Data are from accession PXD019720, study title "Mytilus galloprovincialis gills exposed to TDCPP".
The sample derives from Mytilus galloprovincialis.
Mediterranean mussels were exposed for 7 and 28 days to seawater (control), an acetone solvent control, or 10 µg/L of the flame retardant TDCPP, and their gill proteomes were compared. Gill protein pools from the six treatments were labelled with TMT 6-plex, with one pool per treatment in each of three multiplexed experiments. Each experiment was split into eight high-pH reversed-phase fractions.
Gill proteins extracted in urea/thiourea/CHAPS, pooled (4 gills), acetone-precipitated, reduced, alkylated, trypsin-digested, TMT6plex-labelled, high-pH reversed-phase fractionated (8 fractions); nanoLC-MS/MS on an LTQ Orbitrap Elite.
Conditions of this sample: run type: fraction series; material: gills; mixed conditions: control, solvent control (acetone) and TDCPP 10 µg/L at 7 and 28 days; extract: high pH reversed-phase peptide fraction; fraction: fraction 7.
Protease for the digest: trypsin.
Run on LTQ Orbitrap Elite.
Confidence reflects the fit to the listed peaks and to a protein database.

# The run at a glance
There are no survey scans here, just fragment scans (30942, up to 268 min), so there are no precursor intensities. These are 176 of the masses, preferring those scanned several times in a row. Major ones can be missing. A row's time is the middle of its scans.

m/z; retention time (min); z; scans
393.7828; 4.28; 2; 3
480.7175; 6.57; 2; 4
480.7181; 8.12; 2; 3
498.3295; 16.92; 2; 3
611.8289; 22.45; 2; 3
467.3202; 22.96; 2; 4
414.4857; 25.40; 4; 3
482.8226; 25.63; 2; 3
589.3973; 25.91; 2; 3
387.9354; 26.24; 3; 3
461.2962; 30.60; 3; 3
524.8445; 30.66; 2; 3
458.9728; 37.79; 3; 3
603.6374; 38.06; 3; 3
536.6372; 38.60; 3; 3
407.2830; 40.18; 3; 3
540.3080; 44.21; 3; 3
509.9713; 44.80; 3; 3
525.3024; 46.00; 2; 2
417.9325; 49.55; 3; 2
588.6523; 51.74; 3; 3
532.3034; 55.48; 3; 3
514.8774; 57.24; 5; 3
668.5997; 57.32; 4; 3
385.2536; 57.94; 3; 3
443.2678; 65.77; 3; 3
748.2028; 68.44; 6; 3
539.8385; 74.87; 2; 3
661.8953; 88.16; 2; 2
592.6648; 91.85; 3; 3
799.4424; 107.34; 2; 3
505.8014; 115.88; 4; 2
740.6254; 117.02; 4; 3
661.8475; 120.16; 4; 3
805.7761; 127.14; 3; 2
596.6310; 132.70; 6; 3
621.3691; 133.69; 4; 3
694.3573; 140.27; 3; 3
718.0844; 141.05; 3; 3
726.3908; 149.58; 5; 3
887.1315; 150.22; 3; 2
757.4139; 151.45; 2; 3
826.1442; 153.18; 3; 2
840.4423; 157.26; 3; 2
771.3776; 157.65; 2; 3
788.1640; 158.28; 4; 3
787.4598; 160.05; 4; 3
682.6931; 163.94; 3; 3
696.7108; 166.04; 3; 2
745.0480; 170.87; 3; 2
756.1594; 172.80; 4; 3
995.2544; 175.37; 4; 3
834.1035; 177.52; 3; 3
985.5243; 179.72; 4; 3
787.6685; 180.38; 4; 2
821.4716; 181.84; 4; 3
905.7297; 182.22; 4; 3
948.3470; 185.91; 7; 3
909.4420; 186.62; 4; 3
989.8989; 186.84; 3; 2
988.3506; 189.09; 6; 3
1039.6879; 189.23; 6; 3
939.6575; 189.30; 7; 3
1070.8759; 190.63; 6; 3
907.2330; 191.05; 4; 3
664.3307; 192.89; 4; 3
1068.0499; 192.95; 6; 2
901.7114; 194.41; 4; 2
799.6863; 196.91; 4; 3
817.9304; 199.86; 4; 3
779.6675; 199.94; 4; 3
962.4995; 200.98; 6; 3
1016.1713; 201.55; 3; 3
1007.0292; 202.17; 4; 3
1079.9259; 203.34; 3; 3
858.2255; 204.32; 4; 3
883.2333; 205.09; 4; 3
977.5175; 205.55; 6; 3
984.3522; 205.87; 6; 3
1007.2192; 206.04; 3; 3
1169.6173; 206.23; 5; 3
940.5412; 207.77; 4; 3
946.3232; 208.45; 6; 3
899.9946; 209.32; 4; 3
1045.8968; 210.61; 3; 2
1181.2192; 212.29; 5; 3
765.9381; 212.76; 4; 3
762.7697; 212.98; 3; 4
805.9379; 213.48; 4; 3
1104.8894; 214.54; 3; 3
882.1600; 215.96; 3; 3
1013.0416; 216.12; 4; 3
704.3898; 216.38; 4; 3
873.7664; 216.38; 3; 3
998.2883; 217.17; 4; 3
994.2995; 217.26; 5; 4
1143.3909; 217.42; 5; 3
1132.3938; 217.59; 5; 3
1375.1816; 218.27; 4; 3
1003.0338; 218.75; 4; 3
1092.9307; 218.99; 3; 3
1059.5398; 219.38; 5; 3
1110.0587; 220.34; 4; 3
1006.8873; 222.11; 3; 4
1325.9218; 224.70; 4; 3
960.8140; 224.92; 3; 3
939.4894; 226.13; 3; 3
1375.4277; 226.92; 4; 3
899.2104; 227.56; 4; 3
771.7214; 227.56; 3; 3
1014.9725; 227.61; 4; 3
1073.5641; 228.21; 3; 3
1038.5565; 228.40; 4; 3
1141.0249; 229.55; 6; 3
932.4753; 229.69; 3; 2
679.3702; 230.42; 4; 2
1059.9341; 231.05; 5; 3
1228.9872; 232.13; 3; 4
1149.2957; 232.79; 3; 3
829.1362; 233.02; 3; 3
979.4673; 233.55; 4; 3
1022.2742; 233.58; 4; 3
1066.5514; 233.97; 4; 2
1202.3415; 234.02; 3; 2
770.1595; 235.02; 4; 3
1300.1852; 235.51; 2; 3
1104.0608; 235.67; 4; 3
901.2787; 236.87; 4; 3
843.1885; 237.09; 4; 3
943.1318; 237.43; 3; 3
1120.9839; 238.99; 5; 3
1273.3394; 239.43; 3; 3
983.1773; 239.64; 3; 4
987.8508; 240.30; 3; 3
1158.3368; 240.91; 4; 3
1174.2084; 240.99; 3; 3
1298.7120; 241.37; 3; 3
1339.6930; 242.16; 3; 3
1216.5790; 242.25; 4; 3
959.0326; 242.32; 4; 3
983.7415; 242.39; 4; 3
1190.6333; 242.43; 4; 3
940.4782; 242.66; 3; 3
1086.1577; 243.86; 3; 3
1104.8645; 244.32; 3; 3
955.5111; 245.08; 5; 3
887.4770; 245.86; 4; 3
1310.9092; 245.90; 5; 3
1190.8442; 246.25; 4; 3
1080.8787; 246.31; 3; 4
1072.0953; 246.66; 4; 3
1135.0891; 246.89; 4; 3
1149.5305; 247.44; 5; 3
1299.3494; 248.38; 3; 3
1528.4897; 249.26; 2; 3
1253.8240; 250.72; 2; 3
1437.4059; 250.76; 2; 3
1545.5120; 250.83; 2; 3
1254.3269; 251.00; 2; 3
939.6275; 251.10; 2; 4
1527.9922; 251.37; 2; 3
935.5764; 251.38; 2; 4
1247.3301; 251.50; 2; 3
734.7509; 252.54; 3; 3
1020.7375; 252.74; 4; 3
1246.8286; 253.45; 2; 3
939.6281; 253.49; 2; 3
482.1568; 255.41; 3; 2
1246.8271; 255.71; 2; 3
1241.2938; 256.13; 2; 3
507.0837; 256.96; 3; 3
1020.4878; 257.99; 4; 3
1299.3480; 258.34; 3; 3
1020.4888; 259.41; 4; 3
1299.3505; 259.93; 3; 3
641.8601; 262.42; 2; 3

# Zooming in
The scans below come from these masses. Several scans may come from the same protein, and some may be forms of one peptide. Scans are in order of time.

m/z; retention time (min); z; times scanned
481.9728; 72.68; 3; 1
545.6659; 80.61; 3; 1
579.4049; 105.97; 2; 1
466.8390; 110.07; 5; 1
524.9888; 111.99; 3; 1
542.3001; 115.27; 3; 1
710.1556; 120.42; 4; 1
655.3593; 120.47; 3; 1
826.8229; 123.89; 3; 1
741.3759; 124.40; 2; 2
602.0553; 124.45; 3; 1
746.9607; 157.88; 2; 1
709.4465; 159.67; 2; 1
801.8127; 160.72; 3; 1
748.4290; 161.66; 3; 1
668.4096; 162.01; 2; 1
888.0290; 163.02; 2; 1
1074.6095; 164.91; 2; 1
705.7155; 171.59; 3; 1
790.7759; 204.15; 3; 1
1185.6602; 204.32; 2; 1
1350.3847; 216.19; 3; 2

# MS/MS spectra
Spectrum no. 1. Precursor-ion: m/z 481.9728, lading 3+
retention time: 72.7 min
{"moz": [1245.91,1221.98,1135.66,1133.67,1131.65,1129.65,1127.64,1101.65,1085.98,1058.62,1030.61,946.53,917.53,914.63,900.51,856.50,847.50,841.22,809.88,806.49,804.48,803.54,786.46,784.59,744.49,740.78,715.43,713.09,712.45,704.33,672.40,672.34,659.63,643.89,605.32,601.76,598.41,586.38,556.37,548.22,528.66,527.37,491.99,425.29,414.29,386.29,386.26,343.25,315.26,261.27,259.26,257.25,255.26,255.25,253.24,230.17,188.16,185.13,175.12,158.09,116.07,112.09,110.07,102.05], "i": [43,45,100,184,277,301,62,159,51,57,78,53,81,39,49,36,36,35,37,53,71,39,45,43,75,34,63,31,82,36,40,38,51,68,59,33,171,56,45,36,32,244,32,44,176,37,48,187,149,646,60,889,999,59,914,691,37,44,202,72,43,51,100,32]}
Matched peaks: y1 +R at 175.12, y6 at 917.53, y7 +L at 1030.61, y8 +A at 1101.65, b1 +[+229.1629]-L at 343.25, b2 +A at 414.29, b3 +L at 527.37, b4 +A at 598.41, b5 +N at 712.45, y1-NH3 at 158.09, y3-NH3 at 586.38, y4-NH3 at 715.43, y6-NH3 at 900.51, a1 at 315.26, a2 at 386.29, immonium E at 102.05, immonium R-NH3 at 112.09, tag ion at 230.17
Peptide candidates:
  [+229.1629]-LALANEK[+229.1629]AR (0.99)
Source protein: U-box domain-containing protein (MGAL_10B000890, A0A8B6HT28)

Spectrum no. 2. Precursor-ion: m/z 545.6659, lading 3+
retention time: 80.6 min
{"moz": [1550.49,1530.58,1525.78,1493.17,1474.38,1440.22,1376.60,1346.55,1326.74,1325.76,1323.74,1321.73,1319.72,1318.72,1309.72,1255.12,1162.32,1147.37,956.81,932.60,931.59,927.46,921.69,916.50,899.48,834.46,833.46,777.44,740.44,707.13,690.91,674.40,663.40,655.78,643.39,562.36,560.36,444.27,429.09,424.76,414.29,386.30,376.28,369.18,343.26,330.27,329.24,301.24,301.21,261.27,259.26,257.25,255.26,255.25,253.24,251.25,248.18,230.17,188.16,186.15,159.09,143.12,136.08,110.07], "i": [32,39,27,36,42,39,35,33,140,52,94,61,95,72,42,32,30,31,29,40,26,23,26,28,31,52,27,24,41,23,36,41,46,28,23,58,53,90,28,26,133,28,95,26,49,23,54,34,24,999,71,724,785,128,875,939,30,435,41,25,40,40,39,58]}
Matched peaks: y1 +K[+229.1629] at 376.28, y2 +W at 562.36, y3 +T at 663.40, y4 +N at 777.44, y5 +G at 834.46, b1 +[+229.1629]-V at 329.24, b2 +D at 444.27, a1 at 301.24, immonium W at 159.09, tag ion at 230.17
Peptide candidates:
  [+229.1629]-VDK[+229.1629]GNTWK[+229.1629] (0.90)
Source protein: Sialate O-acetylesterase (MGAL_10B088044, A0A8B6FQ59)

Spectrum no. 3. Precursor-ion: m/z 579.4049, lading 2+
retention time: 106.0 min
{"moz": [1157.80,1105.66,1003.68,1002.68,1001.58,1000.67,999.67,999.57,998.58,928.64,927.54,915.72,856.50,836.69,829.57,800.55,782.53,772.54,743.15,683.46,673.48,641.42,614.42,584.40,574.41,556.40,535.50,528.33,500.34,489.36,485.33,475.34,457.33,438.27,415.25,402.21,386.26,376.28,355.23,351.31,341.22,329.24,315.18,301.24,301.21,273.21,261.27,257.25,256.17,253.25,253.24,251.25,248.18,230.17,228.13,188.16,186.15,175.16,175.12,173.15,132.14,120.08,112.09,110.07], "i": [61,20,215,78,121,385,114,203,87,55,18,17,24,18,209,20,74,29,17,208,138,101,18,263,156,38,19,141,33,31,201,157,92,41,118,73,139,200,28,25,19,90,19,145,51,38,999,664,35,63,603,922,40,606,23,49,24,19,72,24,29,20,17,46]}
Matched peaks: y1 +K[+229.1629] at 376.28, y2 +V at 475.34, y3 +V at 574.41, y4 +V at 673.48, y5 +V at 772.54, y6 +G at 829.57, b1 +[+229.1629]-V at 329.24, b2 +G at 386.26, b3 +V at 485.33, b4 +V at 584.40, b5 +V at 683.46, b6 +V at 782.53, y3-H2O at 556.40, a1 at 301.24, a3 at 457.33, parent at 1157.80, int GVV at 256.17, int GVVV at 355.23, tag ion at 230.17
Peptide candidates:
  [+229.1629]-VGVVVVK[+229.1629] (0.99)
Source protein: Aubergine (MGAL_10B073040, A0A8B6G8F3)

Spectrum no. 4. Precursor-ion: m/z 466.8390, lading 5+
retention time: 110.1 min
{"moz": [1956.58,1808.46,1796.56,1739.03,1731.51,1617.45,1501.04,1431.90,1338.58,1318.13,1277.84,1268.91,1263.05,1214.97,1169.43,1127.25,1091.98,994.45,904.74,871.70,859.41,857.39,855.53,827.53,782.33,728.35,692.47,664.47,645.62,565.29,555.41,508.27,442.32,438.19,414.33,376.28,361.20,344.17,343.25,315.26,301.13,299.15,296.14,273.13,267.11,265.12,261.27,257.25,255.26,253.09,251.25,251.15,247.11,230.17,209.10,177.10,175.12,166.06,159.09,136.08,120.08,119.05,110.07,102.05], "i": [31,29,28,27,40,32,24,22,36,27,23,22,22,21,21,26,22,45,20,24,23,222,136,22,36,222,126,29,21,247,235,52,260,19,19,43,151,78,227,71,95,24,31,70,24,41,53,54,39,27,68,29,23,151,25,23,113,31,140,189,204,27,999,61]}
Matched peaks: y1 +R at 175.12, y2 +W at 361.20, y3 +F at 508.27, y4 +G at 565.29, y5 +Y at 728.35, y6 +E at 857.39, y7 +H at 994.45, y11 at 1338.58, b1 +[+229.1629]-I at 343.25, b2 +V at 442.32, b3 +I at 555.41, b4 +H at 692.47, b5 +Y at 855.53, y2-NH3 at 344.17, a1 at 315.26, a2 at 414.33, a4 at 664.47, a5 at 827.53, int AH at 209.10, int IH at 251.15, int HD at 253.09, int HE at 267.11, int HY-CO at 273.13, int SAH at 296.14, int HY at 301.13, int HYH at 438.19, immonium E at 102.05, immonium H at 110.07, immonium F at 120.08, immonium Y at 136.08, immonium W at 159.09, tag ion at 230.17
Peptide candidates:
  [+229.1629]-IVIHYHDASAHEYGFWR (0.99)
Source protein: L-dopachrome isomerase (A0A451FY73)

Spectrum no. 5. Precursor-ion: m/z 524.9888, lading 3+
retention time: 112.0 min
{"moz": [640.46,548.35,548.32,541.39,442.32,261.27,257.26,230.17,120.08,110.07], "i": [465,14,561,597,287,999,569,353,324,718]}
Matched peaks: y3 +GDK[+229.1629] at 548.32, b2 +[+229.1629]-VI at 442.32, b3 +V at 541.39, b4 +V at 640.46, immonium H at 110.07, immonium F at 120.08, tag ion at 230.17
Peptide candidates:
  [+229.1629]-VIVVFTHGDK[+229.1629] (0.90)
Source protein: AIG1-type G domain-containing protein (MGAL_10B082948, A0A8B6DIW4)

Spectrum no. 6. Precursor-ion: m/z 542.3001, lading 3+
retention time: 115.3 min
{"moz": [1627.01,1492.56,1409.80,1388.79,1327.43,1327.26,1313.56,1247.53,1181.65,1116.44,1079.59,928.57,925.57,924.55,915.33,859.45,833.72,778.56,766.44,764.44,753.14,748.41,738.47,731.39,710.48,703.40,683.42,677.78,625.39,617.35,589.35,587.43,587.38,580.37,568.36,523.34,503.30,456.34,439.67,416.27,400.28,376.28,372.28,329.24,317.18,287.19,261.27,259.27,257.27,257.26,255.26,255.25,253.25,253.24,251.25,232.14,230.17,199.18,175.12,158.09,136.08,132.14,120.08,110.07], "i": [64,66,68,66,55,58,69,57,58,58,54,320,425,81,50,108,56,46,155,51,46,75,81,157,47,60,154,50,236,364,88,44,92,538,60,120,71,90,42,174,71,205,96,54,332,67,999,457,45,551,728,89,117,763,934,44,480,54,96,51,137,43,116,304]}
Matched peaks: y1 +K[+229.1629] at 376.28, y2 +F at 523.34, y3 +G at 580.37, y4 +W at 766.44, b1 +[+229.1629]-V at 329.24, b2 +S at 416.27, b3 +S at 503.30, b4 +N at 617.35, b5 +N at 731.39, b6 +Q at 859.45, a4 at 589.35, a5 at 703.40, immonium F at 120.08, tag ion at 230.17
Peptide candidates:
  [+229.1629]-VSSNNQWGFK[+229.1629] (0.99)
Source protein: Uncharacterized protein (MGAL_10B034270, A0A8B6H837)

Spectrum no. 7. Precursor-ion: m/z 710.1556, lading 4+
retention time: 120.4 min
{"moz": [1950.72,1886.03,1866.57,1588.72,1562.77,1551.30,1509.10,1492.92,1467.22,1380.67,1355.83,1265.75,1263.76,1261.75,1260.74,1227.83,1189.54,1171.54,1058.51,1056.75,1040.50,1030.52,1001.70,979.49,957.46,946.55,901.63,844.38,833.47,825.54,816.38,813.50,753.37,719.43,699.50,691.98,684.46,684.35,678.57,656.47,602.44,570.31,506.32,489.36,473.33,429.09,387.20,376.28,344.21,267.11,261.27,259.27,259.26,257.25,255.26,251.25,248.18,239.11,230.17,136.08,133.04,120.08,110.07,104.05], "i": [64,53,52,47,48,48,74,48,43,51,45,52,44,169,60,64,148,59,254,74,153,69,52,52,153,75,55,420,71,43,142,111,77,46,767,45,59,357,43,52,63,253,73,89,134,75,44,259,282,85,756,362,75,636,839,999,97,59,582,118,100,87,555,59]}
Matched peaks: y1 +K[+229.1629] at 376.28, y2 +I at 489.36, y3 +L at 602.44, y4 +P at 699.50, y5 +K[+229.1629] at 1056.75, y9(2+) at 691.98, b1 +[+229.1629]-N at 344.21, b3 +PE at 570.31, b4 +N at 684.35, b5 +C[+57.0215] at 844.38, b6 +I at 957.46, b7 +T at 1058.51, b8 +M at 1189.54, b7-H2O at 1040.50, b8-H2O at 1171.54, a5 at 816.38, a7 at 1030.52, immonium M at 104.05, immonium H at 110.07, immonium C(cam) at 133.04, tag ion at 230.17
Peptide candidates:
  [+229.1629]-NPENC[+57.0215]ITMHEAGVVK[+229.1629]PLIK[+229.1629] (0.99)
Source protein: U-box domain-containing protein (MGAL_10B000890, A0A8B6HT28)

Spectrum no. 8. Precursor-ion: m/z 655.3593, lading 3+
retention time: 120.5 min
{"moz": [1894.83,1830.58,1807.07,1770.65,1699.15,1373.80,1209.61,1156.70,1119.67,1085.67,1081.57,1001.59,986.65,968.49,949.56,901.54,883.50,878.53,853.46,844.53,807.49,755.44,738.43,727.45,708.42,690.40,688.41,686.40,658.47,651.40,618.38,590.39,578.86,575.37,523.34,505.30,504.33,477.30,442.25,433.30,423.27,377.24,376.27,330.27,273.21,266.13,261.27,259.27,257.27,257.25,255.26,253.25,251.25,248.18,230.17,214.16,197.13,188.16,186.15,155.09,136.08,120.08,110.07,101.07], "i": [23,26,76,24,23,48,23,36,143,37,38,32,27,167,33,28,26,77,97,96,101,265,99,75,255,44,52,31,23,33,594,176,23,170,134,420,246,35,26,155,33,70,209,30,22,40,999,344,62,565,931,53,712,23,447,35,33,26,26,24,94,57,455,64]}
Matched peaks: y1 +K[+229.1629] at 376.27, y2 +G at 433.30, y3 +A at 504.33, y4 +A at 575.37, y5 +Y at 738.43, y6 +D at 853.46, y7 +D at 968.49, y8 +I at 1081.57, b1 +[+229.1629]-F at 377.24, b2 +Q at 505.30, b3 +L at 618.38, b4 +H at 755.44, b5 +Q at 883.50, b5(2+) at 442.25, a2 at 477.30, a3 at 590.39, a4 at 727.45, immonium Q at 101.07, immonium H at 110.07, immonium F at 120.08, immonium Y at 136.08, tag ion at 230.17
Peptide candidates:
  [+229.1629]-FQLHQIDDYAAGK[+229.1629] (0.75)

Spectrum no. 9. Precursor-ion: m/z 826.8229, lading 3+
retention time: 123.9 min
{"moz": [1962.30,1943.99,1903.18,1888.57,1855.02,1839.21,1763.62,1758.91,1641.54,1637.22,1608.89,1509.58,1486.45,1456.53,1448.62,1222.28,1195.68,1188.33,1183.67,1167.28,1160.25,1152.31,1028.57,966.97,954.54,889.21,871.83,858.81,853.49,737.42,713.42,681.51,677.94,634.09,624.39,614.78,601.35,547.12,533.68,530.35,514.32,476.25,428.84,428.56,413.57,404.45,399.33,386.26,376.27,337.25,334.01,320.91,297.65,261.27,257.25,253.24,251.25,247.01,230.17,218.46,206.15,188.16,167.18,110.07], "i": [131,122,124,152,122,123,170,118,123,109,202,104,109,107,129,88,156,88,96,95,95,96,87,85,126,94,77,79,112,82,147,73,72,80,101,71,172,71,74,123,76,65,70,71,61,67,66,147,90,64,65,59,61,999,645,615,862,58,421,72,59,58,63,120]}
Matched peaks: y1 +K[+229.1629] at 376.27, y3 +FT at 624.39, y5 +TQ at 853.49, y6 +T at 954.54, y8 +QI at 1195.68, b2 +[+229.1629]-GV at 386.26, b3 +Q at 514.32, b4 +S at 601.35, tag ion at 230.17
Peptide candidates:
  [+229.1629]-GVQSLPK[+229.1629]DQITTQFTK[+229.1629] (0.90)
Source protein: Calcyclin-binding protein (MGAL_10B089095, A0A8B6CEY4)

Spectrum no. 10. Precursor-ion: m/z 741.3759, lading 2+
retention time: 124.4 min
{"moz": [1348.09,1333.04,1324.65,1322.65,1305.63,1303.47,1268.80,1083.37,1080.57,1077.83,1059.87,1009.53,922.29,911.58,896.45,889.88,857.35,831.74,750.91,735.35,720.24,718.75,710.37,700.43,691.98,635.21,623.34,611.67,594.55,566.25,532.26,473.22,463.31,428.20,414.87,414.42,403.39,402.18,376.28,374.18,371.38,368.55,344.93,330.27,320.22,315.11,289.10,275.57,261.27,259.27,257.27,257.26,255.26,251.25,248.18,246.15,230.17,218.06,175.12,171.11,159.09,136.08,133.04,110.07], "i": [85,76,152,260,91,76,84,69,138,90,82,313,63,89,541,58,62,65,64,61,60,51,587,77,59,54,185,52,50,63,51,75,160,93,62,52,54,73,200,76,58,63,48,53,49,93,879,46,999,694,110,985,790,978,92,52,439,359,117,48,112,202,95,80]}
Matched peaks: y1 +K[+229.1629] at 376.28, y2 +S at 463.31, y3 +C[+57.0215] at 623.34, y4 +S at 710.37, y5 +W at 896.45, y6 +L at 1009.53, y7 +A at 1080.57, b2 +C[+57.0215]G at 218.06, b3 +A at 289.10, b4 +L at 402.18, b5 +A at 473.22, a1 at 133.04, a4 at 374.18, immonium W at 159.09, tag ion at 230.17
Peptide candidates:
  C[+57.0215]GALALWSC[+57.0215]SK[+229.1629] (0.99)
Source protein: U-box domain-containing protein (MGAL_10B000890, A0A8B6HT28)

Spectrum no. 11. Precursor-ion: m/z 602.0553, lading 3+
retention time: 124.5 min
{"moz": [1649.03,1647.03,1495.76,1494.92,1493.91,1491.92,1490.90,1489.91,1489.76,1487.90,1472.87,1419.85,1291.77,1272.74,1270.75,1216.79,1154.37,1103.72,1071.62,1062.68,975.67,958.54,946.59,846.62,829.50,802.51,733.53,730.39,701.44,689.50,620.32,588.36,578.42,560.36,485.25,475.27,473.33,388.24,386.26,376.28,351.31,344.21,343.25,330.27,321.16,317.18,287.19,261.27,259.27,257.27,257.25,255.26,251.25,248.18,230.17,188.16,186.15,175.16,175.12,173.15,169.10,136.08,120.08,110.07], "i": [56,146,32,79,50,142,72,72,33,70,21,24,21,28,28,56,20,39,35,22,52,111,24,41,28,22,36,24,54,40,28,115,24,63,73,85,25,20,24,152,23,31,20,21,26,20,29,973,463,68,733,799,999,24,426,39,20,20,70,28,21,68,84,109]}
Matched peaks: y1 +K[+229.1629] at 376.28, y2 +K[+229.1629] at 733.53, y3 +L at 846.62, y4 +E at 975.67, y5 +Q at 1103.72, y6 +L at 1216.79, b1 +[+229.1629]-G at 287.19, b2 +T at 388.24, b3 +S at 475.27, b4 +I at 588.36, b5 +L at 701.44, b6 +Q at 829.50, b7 +E at 958.54, b8 +L at 1071.62, a4 at 560.36, tag ion at 230.17
Peptide candidates:
  [+229.1629]-GTSILQELK[+229.1629]K[+229.1629] (0.90)
Source protein: Uncharacterized protein (MGAL_10B045582, A0A8B6F658)

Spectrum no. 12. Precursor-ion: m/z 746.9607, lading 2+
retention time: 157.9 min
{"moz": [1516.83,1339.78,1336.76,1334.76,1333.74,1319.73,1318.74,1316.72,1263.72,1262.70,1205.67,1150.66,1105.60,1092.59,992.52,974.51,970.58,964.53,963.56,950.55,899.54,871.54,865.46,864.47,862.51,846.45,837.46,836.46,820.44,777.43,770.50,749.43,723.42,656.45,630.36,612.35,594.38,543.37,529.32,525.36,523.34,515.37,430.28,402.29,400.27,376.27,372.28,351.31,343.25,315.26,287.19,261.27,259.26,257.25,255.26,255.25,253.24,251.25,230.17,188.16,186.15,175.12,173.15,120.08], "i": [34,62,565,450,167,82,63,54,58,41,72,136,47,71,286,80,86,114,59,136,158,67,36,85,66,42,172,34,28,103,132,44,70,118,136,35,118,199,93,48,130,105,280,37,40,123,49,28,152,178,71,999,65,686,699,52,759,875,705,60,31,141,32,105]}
Matched peaks: y1 +K[+229.1629] at 376.27, y2 +F at 523.34, y3 +A at 594.38, y4 +E at 723.42, y5 +N at 837.46, y6 +I at 950.55, y8 +SI at 1150.66, b1 +[+229.1629]-I at 343.25, b2 +S at 430.28, b3 +I at 543.37, b4 +I at 656.45, b5 +N at 770.50, b6 +E at 899.54, b7 +A at 970.58, y5-NH3 at 820.44, b3-H2O at 525.36, a1 at 315.26, a2 at 402.29, a3 at 515.37, immonium F at 120.08, tag ion at 230.17
Peptide candidates:
  [+229.1629]-ISIINEAFK[+229.1629] (0.99)
Source protein: EF-hand domain-containing protein (MGAL_10B017415, A0A8B6ELY9)
Apparently also in the isolation window: [+229.1629]-GLETFSQIIVR, 2+, precursor 746.44. Ions: y1 at 175.12, b2 at 400.27, b3 at 529.32, b4 at 630.36, b5 at 777.43, b6 at 864.47, y8 at 963.56, b7 at 992.52, b8 at 1105.60

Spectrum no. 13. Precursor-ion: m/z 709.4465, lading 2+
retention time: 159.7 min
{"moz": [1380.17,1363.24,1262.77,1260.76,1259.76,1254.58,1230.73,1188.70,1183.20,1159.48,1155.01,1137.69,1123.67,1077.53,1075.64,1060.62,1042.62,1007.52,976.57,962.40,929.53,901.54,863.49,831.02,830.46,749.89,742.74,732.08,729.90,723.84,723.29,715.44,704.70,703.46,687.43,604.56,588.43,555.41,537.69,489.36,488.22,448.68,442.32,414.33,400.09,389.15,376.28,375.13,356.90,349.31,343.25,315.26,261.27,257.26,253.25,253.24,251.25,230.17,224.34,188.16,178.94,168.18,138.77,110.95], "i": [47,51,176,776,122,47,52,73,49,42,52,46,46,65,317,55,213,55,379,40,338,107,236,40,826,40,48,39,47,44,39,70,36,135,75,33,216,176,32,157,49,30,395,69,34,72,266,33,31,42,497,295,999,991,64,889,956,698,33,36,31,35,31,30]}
Matched peaks: y1 +K[+229.1629] at 376.28, y2 +L at 489.36, y3 +V at 588.43, y4 +D at 703.46, y5 +C[+57.0215] at 863.49, y6 +L at 976.57, y7 +V at 1075.64, b1 +[+229.1629]-L at 343.25, b2 +V at 442.32, b3 +L at 555.41, b4 +C[+57.0215] at 715.44, b5 +D at 830.46, b6 +V at 929.53, b7 +L at 1042.62, a1 at 315.26, a2 at 414.33, a6 at 901.54, int C[+57.0215]DV at 375.13, int LC[+57.0215]D at 389.15, int VLC[+57.0215]D at 488.22, tag ion at 230.17
Peptide candidates:
  [+229.1629]-LVLC[+57.0215]DVLK[+229.1629] (0.99)
Source protein: Glutamine synthetase (MGAL_10B038405, A0A8B6F225)

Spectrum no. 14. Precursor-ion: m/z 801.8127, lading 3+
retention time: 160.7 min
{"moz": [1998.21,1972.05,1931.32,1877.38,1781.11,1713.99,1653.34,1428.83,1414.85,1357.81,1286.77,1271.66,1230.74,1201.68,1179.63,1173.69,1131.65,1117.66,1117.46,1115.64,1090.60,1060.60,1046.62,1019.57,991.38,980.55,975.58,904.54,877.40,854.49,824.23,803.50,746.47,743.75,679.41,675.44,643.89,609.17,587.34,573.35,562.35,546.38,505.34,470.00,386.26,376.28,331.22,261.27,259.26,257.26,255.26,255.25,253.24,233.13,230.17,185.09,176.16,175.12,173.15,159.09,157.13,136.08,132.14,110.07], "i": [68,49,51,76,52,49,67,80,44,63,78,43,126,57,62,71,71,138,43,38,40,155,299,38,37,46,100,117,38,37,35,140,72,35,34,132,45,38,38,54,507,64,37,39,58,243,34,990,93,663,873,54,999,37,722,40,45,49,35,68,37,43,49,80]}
Matched peaks: y1 +K[+229.1629] at 376.28, y2 +W at 562.35, y3 +I at 675.44, y4 +A at 746.47, y5 +G at 803.50, y6 +T at 904.54, y7 +A at 975.58, y8 +A at 1046.62, y9 +A at 1117.66, y10 +L at 1230.74, b1 +[+229.1629]-T at 331.22, b5 at 1060.60, b6 +L at 1173.69, b6(2+) at 587.34, b7 +L at 1286.77, b7(2+) at 643.89, b8 +A at 1357.81, b8(2+) at 679.41, b9 +A at 1428.83, immonium W at 159.09, tag ion at 230.17
Peptide candidates:
  [+229.1629]-TENK[+229.1629]ELLAAATGAIWK[+229.1629] (0.99)
Source protein: U-box domain-containing protein (MGAL_10B000890, A0A8B6HT28)

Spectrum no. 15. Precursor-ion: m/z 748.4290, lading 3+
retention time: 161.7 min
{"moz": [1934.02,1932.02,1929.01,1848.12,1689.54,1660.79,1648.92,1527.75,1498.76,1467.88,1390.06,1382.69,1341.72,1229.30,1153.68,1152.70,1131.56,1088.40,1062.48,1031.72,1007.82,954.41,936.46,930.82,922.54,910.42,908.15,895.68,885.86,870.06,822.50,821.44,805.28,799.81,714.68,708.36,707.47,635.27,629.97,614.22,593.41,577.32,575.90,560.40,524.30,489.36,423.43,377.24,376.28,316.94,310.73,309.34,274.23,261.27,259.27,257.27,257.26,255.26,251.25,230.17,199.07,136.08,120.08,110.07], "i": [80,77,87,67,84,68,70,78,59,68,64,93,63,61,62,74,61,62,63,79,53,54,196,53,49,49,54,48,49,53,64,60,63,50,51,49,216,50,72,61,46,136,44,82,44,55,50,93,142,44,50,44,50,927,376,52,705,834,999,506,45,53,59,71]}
Matched peaks: y1 +K[+229.1629] at 376.28, y2 +L at 489.36, y3 +A at 560.40, y4 +F at 707.47, y5 +D at 822.50, b1 +[+229.1629]-F at 377.24, b3 +AE at 577.32, b4 +M at 708.36, b5 +I at 821.44, b6 +D at 936.46, immonium F at 120.08, tag ion at 230.17
Peptide candidates:
  [+229.1629]-FAEMIDK[+229.1629]QDFALK[+229.1629] (0.90)
Source protein: U-box domain-containing protein (MGAL_10B000890, A0A8B6HT28)

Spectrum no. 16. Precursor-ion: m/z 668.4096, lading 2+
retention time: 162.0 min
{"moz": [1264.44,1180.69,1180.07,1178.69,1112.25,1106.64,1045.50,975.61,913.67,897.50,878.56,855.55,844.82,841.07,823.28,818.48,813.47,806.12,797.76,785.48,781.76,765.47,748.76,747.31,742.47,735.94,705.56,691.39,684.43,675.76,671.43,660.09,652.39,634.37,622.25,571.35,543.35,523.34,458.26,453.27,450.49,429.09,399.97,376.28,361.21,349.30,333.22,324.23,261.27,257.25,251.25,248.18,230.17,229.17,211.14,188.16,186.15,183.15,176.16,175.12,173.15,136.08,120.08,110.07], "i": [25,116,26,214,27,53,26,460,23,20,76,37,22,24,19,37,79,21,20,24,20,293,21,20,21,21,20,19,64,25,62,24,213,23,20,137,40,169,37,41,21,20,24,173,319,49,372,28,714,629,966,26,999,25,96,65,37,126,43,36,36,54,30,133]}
Matched peaks: y1 +K[+229.1629] at 376.28, y2 +F at 523.34, y3 +E at 652.39, y4 +L at 765.47, y5 +I at 878.56, y6 +P at 975.61, b1 +[+229.1629]-M at 361.21, b2 +P at 458.26, b3 +I at 571.35, b4 +L at 684.43, b5 +E at 813.47, y3-H2O at 634.37, a1 at 333.22, a3 at 543.35, a5 at 785.48, int PIL at 324.23, int PILE at 453.27, immonium F at 120.08, tag ion at 230.17
Peptide candidates:
  [+229.1629]-MPILEFK[+229.1629] (0.99)
Source protein: 26S proteasome regulatory subunit N2 (MGAL_10B062801, A0A8B6GSK5)

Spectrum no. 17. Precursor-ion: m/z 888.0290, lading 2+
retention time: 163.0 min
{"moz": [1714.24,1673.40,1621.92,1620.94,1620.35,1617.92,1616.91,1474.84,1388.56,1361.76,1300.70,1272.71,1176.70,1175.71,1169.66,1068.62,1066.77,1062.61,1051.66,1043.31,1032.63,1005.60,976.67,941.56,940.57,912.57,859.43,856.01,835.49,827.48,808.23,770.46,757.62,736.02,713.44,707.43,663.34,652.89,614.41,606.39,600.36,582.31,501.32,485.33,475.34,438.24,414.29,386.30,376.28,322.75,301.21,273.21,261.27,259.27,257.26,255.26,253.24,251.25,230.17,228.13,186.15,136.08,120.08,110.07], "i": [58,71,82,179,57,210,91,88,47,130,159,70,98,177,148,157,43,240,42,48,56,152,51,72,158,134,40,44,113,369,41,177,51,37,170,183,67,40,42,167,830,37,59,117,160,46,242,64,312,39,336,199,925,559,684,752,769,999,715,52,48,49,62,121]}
Matched peaks: y1 +K[+229.1629] at 376.28, y2 +V at 475.34, y3 +M at 606.39, y4 +T at 707.43, y5 +Q at 835.49, y7 +GL at 1005.60, y8 +G at 1062.61, y9 +L at 1175.71, y11 +AD at 1361.76, y12 +I at 1474.84, b1 +[+229.1629]-A at 301.21, b2 +I at 414.29, b3 +A at 485.33, b4 +D at 600.36, b5 +L at 713.44, b6 +G at 770.46, b7 +G at 827.48, b8 +L at 940.57, b9 +Q at 1068.62, b10 +T at 1169.66, b11 +M at 1300.70, y10-H2O at 1272.71, a1 at 273.21, a2 at 386.30, a8 at 912.57, int LGG at 228.13, tag ion at 230.17
Peptide candidates:
  [+229.1629]-AIADLGGLQTMVK[+229.1629] (0.99)
Source protein: U-box domain-containing protein (MGAL_10B000890, A0A8B6HT28)

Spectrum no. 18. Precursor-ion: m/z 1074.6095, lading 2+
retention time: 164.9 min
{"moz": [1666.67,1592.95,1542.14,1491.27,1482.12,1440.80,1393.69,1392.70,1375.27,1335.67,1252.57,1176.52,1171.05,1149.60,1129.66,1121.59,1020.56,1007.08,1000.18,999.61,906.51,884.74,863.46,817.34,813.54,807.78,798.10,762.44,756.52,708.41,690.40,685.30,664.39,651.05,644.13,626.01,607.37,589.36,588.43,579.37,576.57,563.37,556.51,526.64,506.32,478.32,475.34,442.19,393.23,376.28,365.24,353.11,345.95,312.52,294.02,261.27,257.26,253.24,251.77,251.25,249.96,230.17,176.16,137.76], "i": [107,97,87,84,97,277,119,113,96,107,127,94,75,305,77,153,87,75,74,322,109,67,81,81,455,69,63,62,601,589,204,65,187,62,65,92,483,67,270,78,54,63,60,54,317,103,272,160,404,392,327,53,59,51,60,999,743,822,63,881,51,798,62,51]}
Matched peaks: y1 +K[+229.1629] at 376.28, y2 +V at 475.34, y3 +L at 588.43, y5 +PA at 756.52, y6 +G at 813.54, y7 +W at 999.61, y11 at 1440.80, b1 +[+229.1629]-Y at 393.23, b2 +L at 506.32, b3 +T at 607.37, b4 +T at 708.41, b6 +PT at 906.51, b7 +N at 1020.56, b8 +E at 1149.60, b9 +W at 1335.67, b10 +G at 1392.70, b3-H2O at 589.36, b4-H2O at 690.40, a1 at 365.24, a2 at 478.32, a3 at 579.37, int PTNE at 442.19, int PTNEWG at 685.30, tag ion at 230.17
Peptide candidates:
  [+229.1629]-YLTTPTNEWGPALVK[+229.1629] (0.99)
Source protein: Transporter (MGAL_10B083936, A0A8B6D558)

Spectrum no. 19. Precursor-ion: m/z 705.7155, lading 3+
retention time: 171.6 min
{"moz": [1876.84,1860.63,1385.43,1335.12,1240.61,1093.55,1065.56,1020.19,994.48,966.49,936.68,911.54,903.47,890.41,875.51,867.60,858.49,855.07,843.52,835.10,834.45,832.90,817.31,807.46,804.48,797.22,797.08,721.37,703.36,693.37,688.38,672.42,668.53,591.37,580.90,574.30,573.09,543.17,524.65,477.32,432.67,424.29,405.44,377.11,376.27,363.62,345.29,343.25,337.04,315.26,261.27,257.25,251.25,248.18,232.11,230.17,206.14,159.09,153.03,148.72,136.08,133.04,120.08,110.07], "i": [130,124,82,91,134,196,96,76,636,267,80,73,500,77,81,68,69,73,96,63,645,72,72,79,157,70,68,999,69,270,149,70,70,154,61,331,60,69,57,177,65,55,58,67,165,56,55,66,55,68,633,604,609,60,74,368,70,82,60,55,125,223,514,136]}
Matched peaks: y1 +K[+229.1629] at 376.27, y2 +T at 477.32, y3 +N at 591.37, y5 +VN at 804.48, y6 +A at 875.51, b4 at 574.30, b5 +F at 721.37, b6 +L at 834.45, b7 +C[+57.0215] at 994.48, b8 +V at 1093.55, b9 +F at 1240.61, y4-NH3 at 688.38, y6-NH3 at 858.49, b5-H2O at 703.36, a5 at 693.37, a7 at 966.49, a8 at 1065.56, immonium F at 120.08, immonium C(cam) at 133.04, tag ion at 230.17
Peptide candidates:
  [+229.1629]-TGEGFLC[+57.0215]VFAVNNTK[+229.1629] (0.99)
Source protein: small monomeric GTPase (MGAL_10B027263, A0A8B6DDK2)

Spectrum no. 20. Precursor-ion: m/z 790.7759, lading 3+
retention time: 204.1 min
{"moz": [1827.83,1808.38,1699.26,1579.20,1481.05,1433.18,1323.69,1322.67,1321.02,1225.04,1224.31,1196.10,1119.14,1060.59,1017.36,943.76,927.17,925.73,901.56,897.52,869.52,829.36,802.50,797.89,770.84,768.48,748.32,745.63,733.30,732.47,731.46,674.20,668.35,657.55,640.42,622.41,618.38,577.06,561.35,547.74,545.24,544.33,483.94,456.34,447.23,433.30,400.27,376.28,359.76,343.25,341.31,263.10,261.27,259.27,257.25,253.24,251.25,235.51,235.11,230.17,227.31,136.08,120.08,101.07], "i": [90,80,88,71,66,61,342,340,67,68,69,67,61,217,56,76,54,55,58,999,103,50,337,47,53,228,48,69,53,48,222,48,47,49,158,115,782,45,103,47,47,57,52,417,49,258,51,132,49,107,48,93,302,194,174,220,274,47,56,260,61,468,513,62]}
Matched peaks: y1 +K[+229.1629] at 376.28, y2 +G at 433.30, y3 +Q at 561.35, y4 +G at 618.38, y5 +I at 731.46, y6 +A at 802.50, y7 +V at 901.56, b1 +[+229.1629]-I at 343.25, b2 +L at 456.34, b4 +PS at 640.42, b5 +Q at 768.48, b6 +E at 897.52, b7 +Y at 1060.59, b9 +FD at 1322.67, y3-NH3 at 544.33, b4-H2O at 622.41, a6 at 869.52, int FD-CO at 235.11, int FD at 263.10, immonium Q at 101.07, immonium F at 120.08, immonium Y at 136.08, tag ion at 230.17, b9 13C at 1323.69
Peptide candidates:
  [+229.1629]-ILPSQEYFDFVAIGQGK[+229.1629] (0.99)
Source protein: Transporter (MGAL_10B083936, A0A8B6D558)

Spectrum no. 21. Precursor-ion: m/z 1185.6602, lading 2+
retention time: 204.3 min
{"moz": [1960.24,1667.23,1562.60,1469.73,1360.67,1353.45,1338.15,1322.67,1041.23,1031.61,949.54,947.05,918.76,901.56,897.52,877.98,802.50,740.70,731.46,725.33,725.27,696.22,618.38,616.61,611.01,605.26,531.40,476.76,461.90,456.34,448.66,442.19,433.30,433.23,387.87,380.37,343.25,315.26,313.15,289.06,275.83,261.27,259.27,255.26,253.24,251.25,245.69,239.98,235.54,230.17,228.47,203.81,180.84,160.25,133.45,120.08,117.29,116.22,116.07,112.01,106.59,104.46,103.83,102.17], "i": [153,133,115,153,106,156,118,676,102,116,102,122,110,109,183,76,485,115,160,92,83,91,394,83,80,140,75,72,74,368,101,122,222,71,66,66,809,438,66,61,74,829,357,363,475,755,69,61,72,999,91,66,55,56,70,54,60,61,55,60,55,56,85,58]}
The same neutral mass as scan 20, at another charge and at about the same time. The peaks in common include that scan's b2, b6, b9, y2, y4, y5, y6 and y7.
Matched peaks: y2 +GK[+229.1629] at 433.30, y4 +GQ at 618.38, y5 +I at 731.46, y6 +A at 802.50, y7 +V at 901.56, b1 +[+229.1629]-I at 343.25, b2 +L at 456.34, b6 at 897.52, b9 +YFD at 1322.67, b10 +F at 1469.73, y8-NH3 at 1031.61, a1 at 315.26, int PSQ at 313.15, int PSQE at 442.19, int PSQEY at 605.26, immonium F at 120.08, tag ion at 230.17
Peptide candidates:
  [+229.1629]-ILPSQEYFDFVAIGQGK[+229.1629] (0.99)
Source protein: Transporter (MGAL_10B083936, A0A8B6D558)

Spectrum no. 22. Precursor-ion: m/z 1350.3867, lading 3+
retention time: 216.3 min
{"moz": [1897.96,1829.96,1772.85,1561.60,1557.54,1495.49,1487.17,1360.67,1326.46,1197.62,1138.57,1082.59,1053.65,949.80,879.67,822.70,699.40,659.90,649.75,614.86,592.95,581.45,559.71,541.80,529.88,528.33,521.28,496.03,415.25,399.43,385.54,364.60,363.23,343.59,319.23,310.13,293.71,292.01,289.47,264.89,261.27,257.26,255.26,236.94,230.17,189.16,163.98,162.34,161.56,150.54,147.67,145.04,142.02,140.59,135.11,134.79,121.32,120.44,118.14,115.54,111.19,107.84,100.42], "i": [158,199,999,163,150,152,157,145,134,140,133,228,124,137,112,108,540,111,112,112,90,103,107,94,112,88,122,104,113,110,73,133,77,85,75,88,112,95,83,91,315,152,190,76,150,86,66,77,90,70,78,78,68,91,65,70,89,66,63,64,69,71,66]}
Matched peaks: y9 at 1082.59, y9(2+) at 541.80, y10 +D at 1197.62, y11 +Y at 1360.67, y14 +PEW at 1772.85, b2 +[+229.1629]-GQ at 415.25, b3 +L at 528.33, b5 +GN at 699.40, tag ion at 230.17
Peptide candidates:
  [+229.1629]-GQLGNPPPGTIIDTEVTK[+229.1629]PEWYDFFLVSQSVR (0.60)
Source protein: Aubergine (MGAL_10B073040, A0A8B6G8F3), if the peptide is right

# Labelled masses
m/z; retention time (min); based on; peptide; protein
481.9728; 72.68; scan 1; [+229.1629]-LALANEK[+229.1629]AR; U-box domain-containing protein (A0A8B6HT28)
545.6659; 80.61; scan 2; [+229.1629]-VDK[+229.1629]GNTWK[+229.1629]; Sialate O-acetylesterase (A0A8B6FQ59)
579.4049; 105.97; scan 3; [+229.1629]-VGVVVVK[+229.1629]; Aubergine (A0A8B6G8F3)
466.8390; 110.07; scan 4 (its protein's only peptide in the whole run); [+229.1629]-IVIHYHDASAHEYGFWR; L-dopachrome isomerase (A0A451FY73) (rests on one peptide)
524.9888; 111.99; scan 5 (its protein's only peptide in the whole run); [+229.1629]-VIVVFTHGDK[+229.1629]; AIG1-type G domain-containing protein (A0A8B6DIW4) (rests on one peptide)
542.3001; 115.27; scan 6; [+229.1629]-VSSNNQWGFK[+229.1629]; Uncharacterized protein (A0A8B6H837)
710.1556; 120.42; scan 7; [+229.1629]-NPENC[+57.0215]ITMHEAGVVK[+229.1629]PLIK[+229.1629]; U-box domain-containing protein (A0A8B6HT28)
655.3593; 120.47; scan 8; [+229.1629]-FQLHQIDDYAAGK[+229.1629] (uncertain); -
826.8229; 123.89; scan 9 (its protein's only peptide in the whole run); [+229.1629]-GVQSLPK[+229.1629]DQITTQFTK[+229.1629]; Calcyclin-binding protein (A0A8B6CEY4) (rests on one peptide)
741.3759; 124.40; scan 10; C[+57.0215]GALALWSC[+57.0215]SK[+229.1629]; U-box domain-containing protein (A0A8B6HT28)
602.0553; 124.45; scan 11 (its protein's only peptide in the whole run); [+229.1629]-GTSILQELK[+229.1629]K[+229.1629]; Uncharacterized protein (A0A8B6F658) (rests on one peptide)
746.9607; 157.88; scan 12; [+229.1629]-ISIINEAFK[+229.1629]; EF-hand domain-containing protein (A0A8B6ELY9)
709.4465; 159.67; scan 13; [+229.1629]-LVLC[+57.0215]DVLK[+229.1629]; Glutamine synthetase (A0A8B6F225)
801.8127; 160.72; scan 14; [+229.1629]-TENK[+229.1629]ELLAAATGAIWK[+229.1629]; U-box domain-containing protein (A0A8B6HT28)
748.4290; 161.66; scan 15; [+229.1629]-FAEMIDK[+229.1629]QDFALK[+229.1629]; U-box domain-containing protein (A0A8B6HT28)
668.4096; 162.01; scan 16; [+229.1629]-MPILEFK[+229.1629]; 26S proteasome regulatory subunit N2 (A0A8B6GSK5)
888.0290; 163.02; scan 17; [+229.1629]-AIADLGGLQTMVK[+229.1629]; U-box domain-containing protein (A0A8B6HT28)
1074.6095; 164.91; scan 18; [+229.1629]-YLTTPTNEWGPALVK[+229.1629]; Transporter (A0A8B6D558)
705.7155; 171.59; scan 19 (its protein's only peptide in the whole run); [+229.1629]-TGEGFLC[+57.0215]VFAVNNTK[+229.1629]; small monomeric GTPase (A0A8B6DDK2) (rests on one peptide)
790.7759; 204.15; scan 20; [+229.1629]-ILPSQEYFDFVAIGQGK[+229.1629]; Transporter (A0A8B6D558)
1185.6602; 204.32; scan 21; [+229.1629]-ILPSQEYFDFVAIGQGK[+229.1629]; Transporter (A0A8B6D558)
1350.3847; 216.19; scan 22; [+229.1629]-GQLGNPPPGTIIDTEVTK[+229.1629]PEWYDFFLVSQSVR (uncertain); Aubergine (A0A8B6G8F3), if the peptide is right

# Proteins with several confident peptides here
- Scans 1, 7, 10, 14, 15 and 17: 6 peptides of U-box domain-containing protein (MGAL_10B000890, A0A8B6HT28). These scans cover residues 332-344, 554-566, 631-641, 747-762, 1014-1032 and 1055-1063 of its 1065 residues.
- Scans 18, 20 and 21: 2 peptides of Transporter (MGAL_10B083936, A0A8B6D558). These scans cover residues 226-242 and 620-634 of its 689 residues.